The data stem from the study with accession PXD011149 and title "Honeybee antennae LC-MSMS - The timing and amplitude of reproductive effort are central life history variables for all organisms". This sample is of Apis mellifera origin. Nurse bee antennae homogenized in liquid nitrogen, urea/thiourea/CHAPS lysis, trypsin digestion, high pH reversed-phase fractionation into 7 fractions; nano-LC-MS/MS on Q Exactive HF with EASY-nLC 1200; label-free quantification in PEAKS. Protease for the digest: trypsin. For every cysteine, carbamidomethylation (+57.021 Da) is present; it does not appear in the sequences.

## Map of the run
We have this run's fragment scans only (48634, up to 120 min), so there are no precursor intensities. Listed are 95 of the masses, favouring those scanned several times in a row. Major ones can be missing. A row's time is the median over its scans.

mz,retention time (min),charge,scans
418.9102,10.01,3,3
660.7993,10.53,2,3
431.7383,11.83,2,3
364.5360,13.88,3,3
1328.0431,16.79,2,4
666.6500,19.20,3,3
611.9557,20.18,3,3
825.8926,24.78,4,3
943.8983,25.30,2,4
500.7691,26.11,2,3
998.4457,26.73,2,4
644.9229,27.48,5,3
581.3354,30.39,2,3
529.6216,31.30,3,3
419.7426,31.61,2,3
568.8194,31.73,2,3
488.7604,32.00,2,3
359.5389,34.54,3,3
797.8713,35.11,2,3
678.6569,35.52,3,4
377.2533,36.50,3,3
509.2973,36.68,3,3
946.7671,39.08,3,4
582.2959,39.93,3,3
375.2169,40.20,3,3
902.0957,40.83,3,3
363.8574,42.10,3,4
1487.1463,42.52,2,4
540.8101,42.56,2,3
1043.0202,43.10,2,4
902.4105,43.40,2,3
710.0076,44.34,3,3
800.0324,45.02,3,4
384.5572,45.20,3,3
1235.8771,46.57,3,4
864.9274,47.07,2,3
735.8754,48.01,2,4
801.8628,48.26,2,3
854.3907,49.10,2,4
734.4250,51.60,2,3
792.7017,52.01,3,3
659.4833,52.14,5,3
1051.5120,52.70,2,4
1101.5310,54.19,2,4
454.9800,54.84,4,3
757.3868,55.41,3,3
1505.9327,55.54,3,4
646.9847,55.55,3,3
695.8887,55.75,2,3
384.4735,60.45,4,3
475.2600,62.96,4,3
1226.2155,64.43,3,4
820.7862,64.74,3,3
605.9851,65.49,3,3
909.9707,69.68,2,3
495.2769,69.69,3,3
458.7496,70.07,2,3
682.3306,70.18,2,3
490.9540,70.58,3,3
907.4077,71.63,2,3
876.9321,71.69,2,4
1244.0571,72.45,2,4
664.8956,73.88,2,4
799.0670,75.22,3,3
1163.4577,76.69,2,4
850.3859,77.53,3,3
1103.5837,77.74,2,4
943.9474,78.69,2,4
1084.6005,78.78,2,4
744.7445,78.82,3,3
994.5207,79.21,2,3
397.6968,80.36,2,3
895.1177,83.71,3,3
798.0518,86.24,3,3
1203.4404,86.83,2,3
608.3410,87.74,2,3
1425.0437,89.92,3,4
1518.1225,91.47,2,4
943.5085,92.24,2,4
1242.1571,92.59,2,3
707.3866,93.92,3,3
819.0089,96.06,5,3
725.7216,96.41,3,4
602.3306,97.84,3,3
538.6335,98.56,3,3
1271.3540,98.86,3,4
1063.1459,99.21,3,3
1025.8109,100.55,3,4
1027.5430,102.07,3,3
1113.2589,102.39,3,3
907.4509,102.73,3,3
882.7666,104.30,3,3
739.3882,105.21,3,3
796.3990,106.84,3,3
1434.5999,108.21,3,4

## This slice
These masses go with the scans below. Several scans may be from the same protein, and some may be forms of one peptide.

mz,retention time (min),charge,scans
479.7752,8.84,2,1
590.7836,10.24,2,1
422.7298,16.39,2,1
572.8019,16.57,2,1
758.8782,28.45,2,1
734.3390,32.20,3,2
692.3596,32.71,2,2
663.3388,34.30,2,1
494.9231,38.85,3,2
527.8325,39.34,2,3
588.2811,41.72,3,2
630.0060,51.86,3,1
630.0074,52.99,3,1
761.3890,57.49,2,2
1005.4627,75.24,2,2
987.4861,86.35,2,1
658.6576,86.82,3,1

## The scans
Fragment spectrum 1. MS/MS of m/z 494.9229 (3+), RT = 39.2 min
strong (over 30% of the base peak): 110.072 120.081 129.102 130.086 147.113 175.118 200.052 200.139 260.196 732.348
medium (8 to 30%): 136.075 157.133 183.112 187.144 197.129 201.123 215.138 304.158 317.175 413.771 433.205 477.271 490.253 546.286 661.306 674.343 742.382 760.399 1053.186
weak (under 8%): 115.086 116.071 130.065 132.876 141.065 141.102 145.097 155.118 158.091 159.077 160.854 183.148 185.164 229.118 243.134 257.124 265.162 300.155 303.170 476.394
Peak assignments:
- y(1), 175.118
- y(2), 304.158
- y(3), 433.205
- y(4), 546.286
- y(5), 661.306
- y(6), 732.348
- b(2), 200.139
- y(1)-NH3, 158.091
- b(2)-NH3, 183.112
- int. IAD, 300.155
- H immonium, 110.072
Ranking:
1. AKHEATIADLEER	98%
From: Myosin heavy chain, non-muscle isoform X1 (412092, A0A7M7GY82)

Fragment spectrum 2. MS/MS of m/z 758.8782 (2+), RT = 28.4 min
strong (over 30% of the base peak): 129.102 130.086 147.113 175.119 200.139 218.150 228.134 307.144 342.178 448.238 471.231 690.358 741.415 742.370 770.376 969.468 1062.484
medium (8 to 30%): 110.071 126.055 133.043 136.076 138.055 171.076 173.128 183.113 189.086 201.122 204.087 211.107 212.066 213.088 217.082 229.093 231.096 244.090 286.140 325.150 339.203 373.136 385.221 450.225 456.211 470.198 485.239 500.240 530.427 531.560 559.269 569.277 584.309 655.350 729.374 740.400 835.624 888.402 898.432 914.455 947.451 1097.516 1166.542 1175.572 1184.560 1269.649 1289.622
Peak assignments:
- y(1), 147.113
- y(2), 218.150
- y(4), 448.238
- y(6), 690.358
- y(8), 947.451
- y(9), 1062.484
- y(10), 1175.572
- y(11), 1289.622
- b(2), 228.134
- b(3), 342.178
- y(1)-H2O, 129.102
- y(1)-NH3, 130.086
- y(2)-NH3, 201.122
- y(5)-H2O, 559.269
- b(2)-NH3, 211.107
- b(3)-NH3, 325.150
- a(2), 200.139
- int. ET-H2O, 213.088
- int. NN, 229.093
- int. ET, 231.096
- int. DEQ, 373.136
Ranking:
1. INNLDEQLETEAK	99%
From: Myosin heavy chain, non-muscle isoform X1 (412092, A0A7M7GY82)
Another precursor seems to contribute: RAQDLADQAQSLAK/2 at m/z 757.90, with b(4) 471.231, b(5) 584.309, b(6) 655.350, b(7) 770.376, b(8) 898.432, b(9) 969.468, b(11) 1184.560

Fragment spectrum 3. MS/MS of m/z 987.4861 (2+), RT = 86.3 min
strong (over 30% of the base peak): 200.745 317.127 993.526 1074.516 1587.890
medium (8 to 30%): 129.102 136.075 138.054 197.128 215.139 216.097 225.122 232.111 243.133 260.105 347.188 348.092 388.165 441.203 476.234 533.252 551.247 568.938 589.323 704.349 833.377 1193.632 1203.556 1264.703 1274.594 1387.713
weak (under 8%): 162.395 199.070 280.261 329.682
Peak assignments:
- y(3), 347.188
- y(4), 476.234
- y(5), 589.323
- y(6), 704.349
- y(7), 833.377
- y(9), 1074.516
- y(10), 1203.556
- y(11), 1274.594
- y(12), 1387.713
- b(2), 243.133
- y(1)-H2O, 129.102
- b(2)-H2O, 225.122
- b(4)-H2O, 441.203
- a(2), 215.139
Ranking:
1. ELESQLAELQEDLEAEK	99%
From: Myosin heavy chain, non-muscle isoform X1 (412092, A0A7M7GY82)
Another precursor seems to contribute: CVGAPLIASLPHLLGAEEK/2 at m/z 988.04, with b(2) 260.105, b(3) 317.127, y(5) 533.252, y(9) 993.526, y(15) 1587.890

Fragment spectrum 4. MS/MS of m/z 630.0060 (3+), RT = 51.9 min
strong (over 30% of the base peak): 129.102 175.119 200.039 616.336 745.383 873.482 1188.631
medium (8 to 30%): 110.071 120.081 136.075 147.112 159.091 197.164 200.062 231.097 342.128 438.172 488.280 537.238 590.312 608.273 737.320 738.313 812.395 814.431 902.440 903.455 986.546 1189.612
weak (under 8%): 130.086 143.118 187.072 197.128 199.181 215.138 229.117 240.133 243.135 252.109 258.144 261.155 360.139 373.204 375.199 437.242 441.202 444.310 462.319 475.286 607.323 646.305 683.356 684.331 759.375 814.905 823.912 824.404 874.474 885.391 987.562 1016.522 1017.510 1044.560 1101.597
Peak assignments:
- y(1), 175.119
- y(3), 375.199
- y(4), 488.280
- y(5), 616.336
- y(6), 745.383
- y(7), 873.482
- y(7)(2+), 437.242
- y(8), 986.546
- y(9), 1101.597
- y(10), 1188.631
- y(14)(2+), 823.912
- b(8), 902.440
- y(14)-H2O(2+), 814.905
- b(6)-NH3, 683.356
- int. ETE-H2O, 342.128
- int. ETE, 360.139
Ranking:
1. KIETEVSDLKEQLAER	99%
From: Myosin heavy chain, non-muscle isoform X1 (412092, A0A7M7GY82)
Another precursor seems to contribute: HNDAVAEMGEQIDTLNK/3 at m/z 628.96, with y(1) 147.112, b(2) 252.109, y(2) 261.155, b(4) 438.172, y(4) 475.286, b(5) 537.238, y(5) 590.312, b(7) 737.320

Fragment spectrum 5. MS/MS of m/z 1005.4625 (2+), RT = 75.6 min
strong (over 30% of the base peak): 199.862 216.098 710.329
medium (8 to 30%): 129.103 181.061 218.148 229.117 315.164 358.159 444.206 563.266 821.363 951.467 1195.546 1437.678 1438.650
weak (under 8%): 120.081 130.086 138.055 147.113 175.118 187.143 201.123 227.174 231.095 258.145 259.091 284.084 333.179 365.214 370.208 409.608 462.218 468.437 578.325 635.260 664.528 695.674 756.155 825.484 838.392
Peak assignments:
- y(1), 147.113
- y(2), 218.148
- y(3), 333.179
- y(4), 462.218
- y(5), 563.266
- y(6), 710.329
- y(7), 838.392
- y(8), 951.467
- y(10), 1195.546
- y(12), 1437.678
- b(2), 216.098
- b(3), 315.164
- b(4), 444.206
- y(1)-H2O, 129.103
- y(1)-NH3, 130.086
- y(2)-NH3, 201.123
- y(7)-NH3, 821.363
- int. VE, 229.117
- int. TE, 231.095
- int. EE, 259.091
- int. VEE, 358.159
- F immonium, 120.081
Ranking:
1. SQVEELEDELQFTEDAK	99%
From: Myosin heavy chain, non-muscle isoform X1 (412092, A0A7M7GY82)

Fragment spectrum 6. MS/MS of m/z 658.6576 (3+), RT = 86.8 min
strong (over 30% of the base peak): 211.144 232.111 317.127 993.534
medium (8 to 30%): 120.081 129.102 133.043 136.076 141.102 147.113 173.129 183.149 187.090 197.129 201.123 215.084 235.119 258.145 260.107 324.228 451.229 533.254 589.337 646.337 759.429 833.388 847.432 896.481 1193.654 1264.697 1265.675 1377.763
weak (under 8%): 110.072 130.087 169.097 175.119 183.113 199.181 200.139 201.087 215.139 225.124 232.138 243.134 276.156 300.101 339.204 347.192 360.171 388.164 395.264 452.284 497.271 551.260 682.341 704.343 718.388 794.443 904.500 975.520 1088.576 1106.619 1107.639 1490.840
Same neutral mass as scan 3, in a different charge state and at about the same time. The peaks in common include that scan's b(2), y(3), y(6) and y(7).
Peak assignments:
- y(1), 147.113
- y(2), 276.156
- y(3), 347.192
- y(6), 704.343
- y(7), 833.388
- b(2), 243.134
- y(1)-H2O, 129.102
- y(1)-NH3, 130.087
- y(2)-H2O, 258.145
- b(2)-H2O, 225.124
- b(6)-H2O, 682.341
- a(2), 215.139
Ranking:
1. ELESQLAELQEDLEAEK	90%
From: Myosin heavy chain, non-muscle isoform X1 (412092, A0A7M7GY82)
Another precursor seems to contribute: CVGAPLIASLPHLLGAEEK/3 at m/z 659.03, with b(2) 260.107, b(3) 317.127, b(4) 388.164, y(5) 533.254, y(6) 646.337, y(7) 759.429, y(8) 896.481, y(9) 993.534, y(10) 1106.619, y(11) 1193.654, y(12) 1264.697

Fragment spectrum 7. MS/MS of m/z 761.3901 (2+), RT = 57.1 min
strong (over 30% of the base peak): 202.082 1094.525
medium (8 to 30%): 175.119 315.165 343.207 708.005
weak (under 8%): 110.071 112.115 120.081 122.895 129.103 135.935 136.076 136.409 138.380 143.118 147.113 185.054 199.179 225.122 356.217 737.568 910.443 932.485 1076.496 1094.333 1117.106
Peak assignments:
- y(1), 175.119
- y(3), 343.207
- y(8), 910.443
- y(10), 1094.525
- b(2), 202.082
- b(3), 315.165
- b(2)-NH3, 185.054
- F immonium, 120.081
- Y immonium, 136.076
Ranking:
1. SNILPSAAYFDAPR	90%
From: Vesicular integral-membrane protein VIP36 isoform X1 (552816, A0A7M7M5L3)

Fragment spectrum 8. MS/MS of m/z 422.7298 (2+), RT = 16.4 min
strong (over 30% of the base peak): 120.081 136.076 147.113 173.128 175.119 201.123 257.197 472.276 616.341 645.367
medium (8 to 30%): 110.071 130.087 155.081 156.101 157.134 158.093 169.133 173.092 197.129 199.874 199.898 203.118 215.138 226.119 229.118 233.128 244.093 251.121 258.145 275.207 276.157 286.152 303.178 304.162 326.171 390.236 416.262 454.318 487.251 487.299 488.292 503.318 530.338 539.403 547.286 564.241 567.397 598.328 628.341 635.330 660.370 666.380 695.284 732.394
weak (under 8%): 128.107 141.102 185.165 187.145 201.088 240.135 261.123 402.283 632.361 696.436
Peak assignments:
- y(1), 175.119
- y(2), 303.178
- y(3), 416.262
- y(4), 487.299
- y(5), 616.341
- b(2), 229.118
- y(1)-NH3, 158.093
- y(2)-NH3, 286.152
- y(5)-H2O, 598.328
- a(2), 201.123
Ranking:
1. DIEALQR	98%
From: Myosin heavy chain, non-muscle isoform X1 (412092, A0A7M7GY82)

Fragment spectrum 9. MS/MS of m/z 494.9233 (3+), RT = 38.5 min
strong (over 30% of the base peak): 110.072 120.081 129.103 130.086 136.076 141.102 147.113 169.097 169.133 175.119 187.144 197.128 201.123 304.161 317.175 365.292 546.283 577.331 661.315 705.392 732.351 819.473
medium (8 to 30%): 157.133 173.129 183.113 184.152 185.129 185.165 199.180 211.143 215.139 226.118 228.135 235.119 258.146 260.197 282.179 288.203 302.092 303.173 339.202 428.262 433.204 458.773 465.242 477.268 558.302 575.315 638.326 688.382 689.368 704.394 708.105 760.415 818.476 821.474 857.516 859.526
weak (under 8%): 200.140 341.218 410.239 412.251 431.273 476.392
Same precursor as scan 1. Recurring here: scan 1's b(2), y(1), y(2), y(3), y(4), y(5) and y(6).
Peak assignments:
- y(1), 175.119
- y(2), 304.161
- y(3), 433.204
- y(4), 546.283
- y(5), 661.315
- y(6), 732.351
- b(2), 200.140
- b(6), 638.326
- b(2)-NH3, 183.113
- H immonium, 110.072
Ranking:
1. AKHEATIADLEER	99%
From: Myosin heavy chain, non-muscle isoform X1 (412092, A0A7M7GY82)

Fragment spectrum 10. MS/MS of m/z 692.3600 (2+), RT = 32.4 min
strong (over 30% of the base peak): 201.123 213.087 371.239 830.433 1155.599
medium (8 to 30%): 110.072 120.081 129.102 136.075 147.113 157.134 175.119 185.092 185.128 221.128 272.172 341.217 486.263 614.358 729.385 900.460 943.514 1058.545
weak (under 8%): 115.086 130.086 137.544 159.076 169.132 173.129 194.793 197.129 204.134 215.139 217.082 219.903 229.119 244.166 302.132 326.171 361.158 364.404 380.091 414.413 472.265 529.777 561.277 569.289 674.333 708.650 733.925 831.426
Peak assignments:
- y(1), 175.119
- y(2), 272.172
- y(3), 371.239
- y(4), 486.263
- y(5), 614.358
- y(6), 729.385
- y(7), 830.433
- y(8), 943.514
- y(8)(2+), 472.265
- y(9), 1058.545
- y(9)(2+), 529.777
- y(10), 1155.599
- b(2), 229.119
- b(3), 326.171
- y(10)-H2O(2+), 569.289
- a(2), 201.123
- int. VP-CO, 169.132
- int. PD-CO, 185.092
- int. VP, 197.129
- int. PD, 213.087
- int. LT, 215.139
- int. TD, 217.082
Ranking:
1. DIPDLTDKDVPR	99%
From: 40S ribosomal protein S6 (725647, A0A7M7FYZ7)

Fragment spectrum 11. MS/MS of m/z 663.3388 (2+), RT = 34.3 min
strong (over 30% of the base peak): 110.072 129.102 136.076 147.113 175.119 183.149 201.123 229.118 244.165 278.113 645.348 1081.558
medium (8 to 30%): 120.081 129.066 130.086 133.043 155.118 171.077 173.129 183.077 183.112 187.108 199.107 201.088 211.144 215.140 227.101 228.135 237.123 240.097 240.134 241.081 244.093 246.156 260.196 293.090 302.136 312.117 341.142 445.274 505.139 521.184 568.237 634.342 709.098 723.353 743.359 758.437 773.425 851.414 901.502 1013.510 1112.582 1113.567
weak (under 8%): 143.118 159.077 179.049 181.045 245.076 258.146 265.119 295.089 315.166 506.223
Peak assignments:
- y(1), 147.113
- y(4), 445.274
- y(6), 645.348
- y(7), 758.437
- b(2), 183.077
- b(3), 312.117
- b(5), 568.237
- y(1)-H2O, 129.102
- y(1)-NH3, 130.086
- y(2)-NH3, 201.123
- y(3)-NH3, 315.166
- b(3)-NH3, 295.089
Ranking:
1. [Gln->pyro-Glu]-QAEQQLAEINAK	99%
From: Myosin heavy chain, non-muscle isoform X1 (412092, A0A7M7GY82)

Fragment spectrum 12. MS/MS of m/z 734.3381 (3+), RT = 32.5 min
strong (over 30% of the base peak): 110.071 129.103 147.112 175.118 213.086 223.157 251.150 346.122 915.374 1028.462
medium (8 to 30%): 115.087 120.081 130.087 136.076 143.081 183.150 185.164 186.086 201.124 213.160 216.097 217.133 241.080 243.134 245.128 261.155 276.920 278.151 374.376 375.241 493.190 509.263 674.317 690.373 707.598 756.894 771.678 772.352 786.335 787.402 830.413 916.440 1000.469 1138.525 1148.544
Peak assignments:
- y(1), 147.112
- y(2), 261.155
- y(6), 674.317
- y(7), 787.402
- y(8), 916.440
- b(2), 143.081
- b(7), 786.335
- b(8), 915.374
- b(9), 1028.462
- y(1)-H2O, 129.103
- y(1)-NH3, 130.087
- a(2), 115.087
- a(9), 1000.469
Ranking:
1. AAENERDELQEELNNNANK	99%
From: Myosin heavy chain, non-muscle isoform X1 (412092, A0A7M7GY82)

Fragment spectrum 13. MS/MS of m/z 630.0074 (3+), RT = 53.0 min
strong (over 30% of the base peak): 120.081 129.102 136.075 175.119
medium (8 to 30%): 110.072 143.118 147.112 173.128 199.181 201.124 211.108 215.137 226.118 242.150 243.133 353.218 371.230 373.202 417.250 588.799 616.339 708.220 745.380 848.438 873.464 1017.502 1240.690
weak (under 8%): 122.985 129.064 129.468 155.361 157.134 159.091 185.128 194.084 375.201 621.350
Same precursor as scan 4. Recurring here: scan 4's y(1), y(3), y(5), y(6) and y(7).
Peak assignments:
- y(1), 175.119
- y(3), 375.201
- y(5), 616.339
- y(6), 745.380
- y(6)(2+), 373.202
- y(7), 873.464
- b(3), 371.230
- b(3)-H2O, 353.218
- b(15)-H2O(2+), 848.438
Ranking:
1. KIETEVSDLKEQLAER	90%
From: Myosin heavy chain, non-muscle isoform X1 (412092, A0A7M7GY82)

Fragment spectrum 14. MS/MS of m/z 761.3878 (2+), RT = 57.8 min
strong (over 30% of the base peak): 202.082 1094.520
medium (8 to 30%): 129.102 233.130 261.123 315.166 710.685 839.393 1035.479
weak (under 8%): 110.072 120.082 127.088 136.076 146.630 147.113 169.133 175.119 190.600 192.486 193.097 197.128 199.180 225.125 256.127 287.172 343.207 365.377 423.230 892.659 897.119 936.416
Same precursor as scan 7. Shared peaks include that scan's b(2), b(3), y(1), y(3) and y(10).
Peak assignments:
- y(1), 175.119
- y(3), 343.207
- y(7), 839.393
- y(10), 1094.520
- b(2), 202.082
- b(3), 315.166
- a(3), 287.172
- int. PSA, 256.127
- F immonium, 120.082
- Y immonium, 136.076
Ranking:
1. SNILPSAAYFDAPR	90%
From: Vesicular integral-membrane protein VIP36 isoform X1 (552816, A0A7M7M5L3)

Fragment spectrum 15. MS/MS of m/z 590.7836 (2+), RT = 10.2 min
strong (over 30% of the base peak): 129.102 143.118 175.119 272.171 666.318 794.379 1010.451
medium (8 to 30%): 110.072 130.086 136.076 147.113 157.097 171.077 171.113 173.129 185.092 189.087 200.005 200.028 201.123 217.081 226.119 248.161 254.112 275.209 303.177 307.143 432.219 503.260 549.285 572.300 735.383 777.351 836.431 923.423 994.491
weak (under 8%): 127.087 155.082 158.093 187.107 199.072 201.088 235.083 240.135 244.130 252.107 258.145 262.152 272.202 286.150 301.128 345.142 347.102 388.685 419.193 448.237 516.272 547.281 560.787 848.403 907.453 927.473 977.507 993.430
Peak assignments:
- y(1), 175.119
- y(2), 303.177
- y(3), 432.219
- y(4), 503.260
- y(5), 666.318
- y(6), 794.379
- y(7), 923.423
- y(8), 1010.451
- b(2), 171.113
- b(3), 258.145
- y(1)-NH3, 158.093
- y(2)-NH3, 286.150
- y(6)-NH3, 777.351
- y(6)-H2O(2+), 388.685
- y(8)-NH3, 993.430
- b(3)-H2O, 240.135
- a(2), 143.118
- int. VS, 187.107
- int. SE-CO, 189.087
- int. SE-H2O, 199.072
- int. AE, 201.088
- int. SE, 217.081
- int. SEQ, 345.142
- Y immonium, 136.076
Ranking:
1. AVSEQYAEQR	99%
From: Myosin heavy chain, non-muscle isoform X1 (412092, A0A7M7GY82)

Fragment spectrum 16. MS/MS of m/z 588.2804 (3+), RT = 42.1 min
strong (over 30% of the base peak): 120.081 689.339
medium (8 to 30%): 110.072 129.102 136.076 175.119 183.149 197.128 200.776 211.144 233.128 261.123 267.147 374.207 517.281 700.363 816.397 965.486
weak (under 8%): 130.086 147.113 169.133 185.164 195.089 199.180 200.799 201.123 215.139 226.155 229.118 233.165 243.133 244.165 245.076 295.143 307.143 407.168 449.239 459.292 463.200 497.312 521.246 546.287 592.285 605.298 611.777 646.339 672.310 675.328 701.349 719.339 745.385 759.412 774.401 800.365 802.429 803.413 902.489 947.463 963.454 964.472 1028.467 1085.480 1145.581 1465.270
Peak assignments:
- y(1), 175.119
- y(4), 546.287
- y(5), 675.328
- y(6), 774.401
- y(7), 902.489
- y(9), 1145.581
- b(2), 243.133
- a(2), 215.139
Ranking:
1. ELDEMNEKVEELER	85%
From: Myosin heavy chain, non-muscle isoform X1 (412092, A0A7M7GY82)

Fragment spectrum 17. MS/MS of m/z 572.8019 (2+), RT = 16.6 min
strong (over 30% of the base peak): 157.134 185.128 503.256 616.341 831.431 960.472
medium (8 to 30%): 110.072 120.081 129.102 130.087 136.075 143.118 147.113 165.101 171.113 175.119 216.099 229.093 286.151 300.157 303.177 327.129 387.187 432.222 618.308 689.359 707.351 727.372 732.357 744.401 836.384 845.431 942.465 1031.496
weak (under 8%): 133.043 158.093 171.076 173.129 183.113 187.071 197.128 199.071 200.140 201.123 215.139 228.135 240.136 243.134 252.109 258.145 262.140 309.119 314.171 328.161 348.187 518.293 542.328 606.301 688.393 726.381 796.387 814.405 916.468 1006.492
Peak assignments:
- y(1), 175.119
- y(2), 303.177
- y(3), 432.222
- y(4), 503.256
- y(5), 616.341
- y(6), 744.401
- y(7), 831.431
- y(8), 960.472
- b(2), 185.128
- b(3), 314.171
- y(1)-NH3, 158.093
- y(2)-NH3, 286.151
- y(6)-NH3, 727.372
- y(7)-NH3, 814.405
- y(8)-H2O, 942.465
- a(2), 157.134
- int. LE-CO, 215.139
- int. SQ, 216.099
- int. LE, 243.134
Ranking:
1. ALESQLAEQR	99%
From: Myosin heavy chain, non-muscle isoform X1 (412092, A0A7M7GY82)

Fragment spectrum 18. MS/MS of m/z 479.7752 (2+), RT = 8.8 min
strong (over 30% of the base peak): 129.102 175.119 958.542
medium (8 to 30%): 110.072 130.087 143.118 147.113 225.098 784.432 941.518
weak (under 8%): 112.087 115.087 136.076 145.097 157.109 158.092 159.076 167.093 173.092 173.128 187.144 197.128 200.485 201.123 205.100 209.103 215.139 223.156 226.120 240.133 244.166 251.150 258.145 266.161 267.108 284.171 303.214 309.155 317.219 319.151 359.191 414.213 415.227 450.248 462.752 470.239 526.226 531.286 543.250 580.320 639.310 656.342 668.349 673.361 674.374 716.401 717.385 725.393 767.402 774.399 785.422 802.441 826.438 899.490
Peak assignments:
- y(1), 175.119
- y(2), 303.214
- y(5), 674.374
- y(6), 802.441
- b(3), 414.213
- b(4), 543.250
- b(5), 656.342
- b(6), 784.432
- y(1)-H2O, 157.109
- y(1)-NH3, 158.092
- y(6)-NH3, 785.422
- b(4)-NH3, 526.226
- b(5)-NH3, 639.310
- b(6)-NH3, 767.402
- precursor, 958.542
- R-NH3 immonium, 112.087
Ranking:
1. RQEELKR	99%
From: 40S ribosomal protein S6 (725647, A0A7M7FYZ7)

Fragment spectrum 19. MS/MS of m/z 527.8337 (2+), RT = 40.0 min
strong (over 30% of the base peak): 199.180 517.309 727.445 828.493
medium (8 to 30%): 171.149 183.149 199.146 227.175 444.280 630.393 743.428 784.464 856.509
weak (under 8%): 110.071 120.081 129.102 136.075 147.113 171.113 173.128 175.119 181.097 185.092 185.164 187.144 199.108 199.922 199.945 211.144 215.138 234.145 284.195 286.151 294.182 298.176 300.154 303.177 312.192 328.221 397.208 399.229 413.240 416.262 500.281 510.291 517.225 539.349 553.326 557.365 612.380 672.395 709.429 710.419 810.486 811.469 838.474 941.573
Peak assignments:
- y(1), 175.119
- y(2), 303.177
- y(3), 416.262
- y(4), 517.309
- y(5), 630.393
- y(6), 727.445
- y(7), 828.493
- y(8), 941.573
- b(2), 227.175
- b(3), 328.221
- y(2)-NH3, 286.151
- y(4)-NH3, 500.281
- y(5)-H2O, 612.380
- y(6)-H2O, 709.429
- y(6)-NH3, 710.419
- y(7)-H2O, 810.486
- y(7)-NH3, 811.469
- a(2), 199.180
- int. TP-CO, 171.113
- int. TP-H2O, 181.097
- int. PL-CO, 183.149
- int. IT-CO, 187.144
- int. TP, 199.108
- int. PL, 211.144
- int. IT, 215.138
- int. ITP-H2O, 294.182
- int. ITP, 312.192
- int. TPLT, 413.240
Ranking:
1. LITPLTLQR	99%
From: 40S ribosomal protein S6 (725647, A0A7M7FYZ7)

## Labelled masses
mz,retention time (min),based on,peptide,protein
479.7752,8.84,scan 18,RQEELKR,40S ribosomal protein S6 (A0A7M7FYZ7)
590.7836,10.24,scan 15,AVSEQYAEQR,"Myosin heavy chain, non-muscle isoform X1 (A0A7M7GY82)"
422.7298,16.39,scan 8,DIEALQR,"Myosin heavy chain, non-muscle isoform X1 (A0A7M7GY82)"
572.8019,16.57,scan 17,ALESQLAEQR,"Myosin heavy chain, non-muscle isoform X1 (A0A7M7GY82)"
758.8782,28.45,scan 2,INNLDEQLETEAK,"Myosin heavy chain, non-muscle isoform X1 (A0A7M7GY82)"
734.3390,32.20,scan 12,AAENERDELQEELNNNANK,"Myosin heavy chain, non-muscle isoform X1 (A0A7M7GY82)"
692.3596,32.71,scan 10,DIPDLTDKDVPR,40S ribosomal protein S6 (A0A7M7FYZ7)
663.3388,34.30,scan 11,[Gln->pyro-Glu]-QAEQQLAEINAK,"Myosin heavy chain, non-muscle isoform X1 (A0A7M7GY82)"
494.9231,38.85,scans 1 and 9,AKHEATIADLEER,"Myosin heavy chain, non-muscle isoform X1 (A0A7M7GY82)"
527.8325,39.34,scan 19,LITPLTLQR,40S ribosomal protein S6 (A0A7M7FYZ7)
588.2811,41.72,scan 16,ELDEMNEKVEELER,"Myosin heavy chain, non-muscle isoform X1 (A0A7M7GY82)"
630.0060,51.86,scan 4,KIETEVSDLKEQLAER,"Myosin heavy chain, non-muscle isoform X1 (A0A7M7GY82)"
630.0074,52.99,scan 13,KIETEVSDLKEQLAER,"Myosin heavy chain, non-muscle isoform X1 (A0A7M7GY82)"
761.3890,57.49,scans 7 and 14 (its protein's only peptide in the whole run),SNILPSAAYFDAPR,Vesicular integral-membrane protein VIP36 isoform X1 (A0A7M7M5L3) (rests on one peptide)
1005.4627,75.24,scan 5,SQVEELEDELQFTEDAK,"Myosin heavy chain, non-muscle isoform X1 (A0A7M7GY82)"
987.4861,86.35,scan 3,ELESQLAELQEDLEAEK,"Myosin heavy chain, non-muscle isoform X1 (A0A7M7GY82)"
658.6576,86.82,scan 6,ELESQLAELQEDLEAEK,"Myosin heavy chain, non-muscle isoform X1 (A0A7M7GY82)"

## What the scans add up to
- Scans 1, 2, 3, 4, 5, 6, 8, 9, 11, 12, 13, 15, 16 and 17: 11 peptides of Myosin heavy chain, non-muscle isoform X1 (412092, A0A7M7GY82). These scans cover residues 1043-1055, 1072-1087, 1128-1144, 1269-1280, 1413-1419, 1475-1484, 1504-1517, 1549-1575, 1718-1736 and 1836-1848 of its 1983 residues.
- Scans 10, 18 and 19: 3 peptides of 40S ribosomal protein S6 (725647, A0A7M7FYZ7). These scans cover residues 120-131, 179-187 and 224-230 of its 251 residues.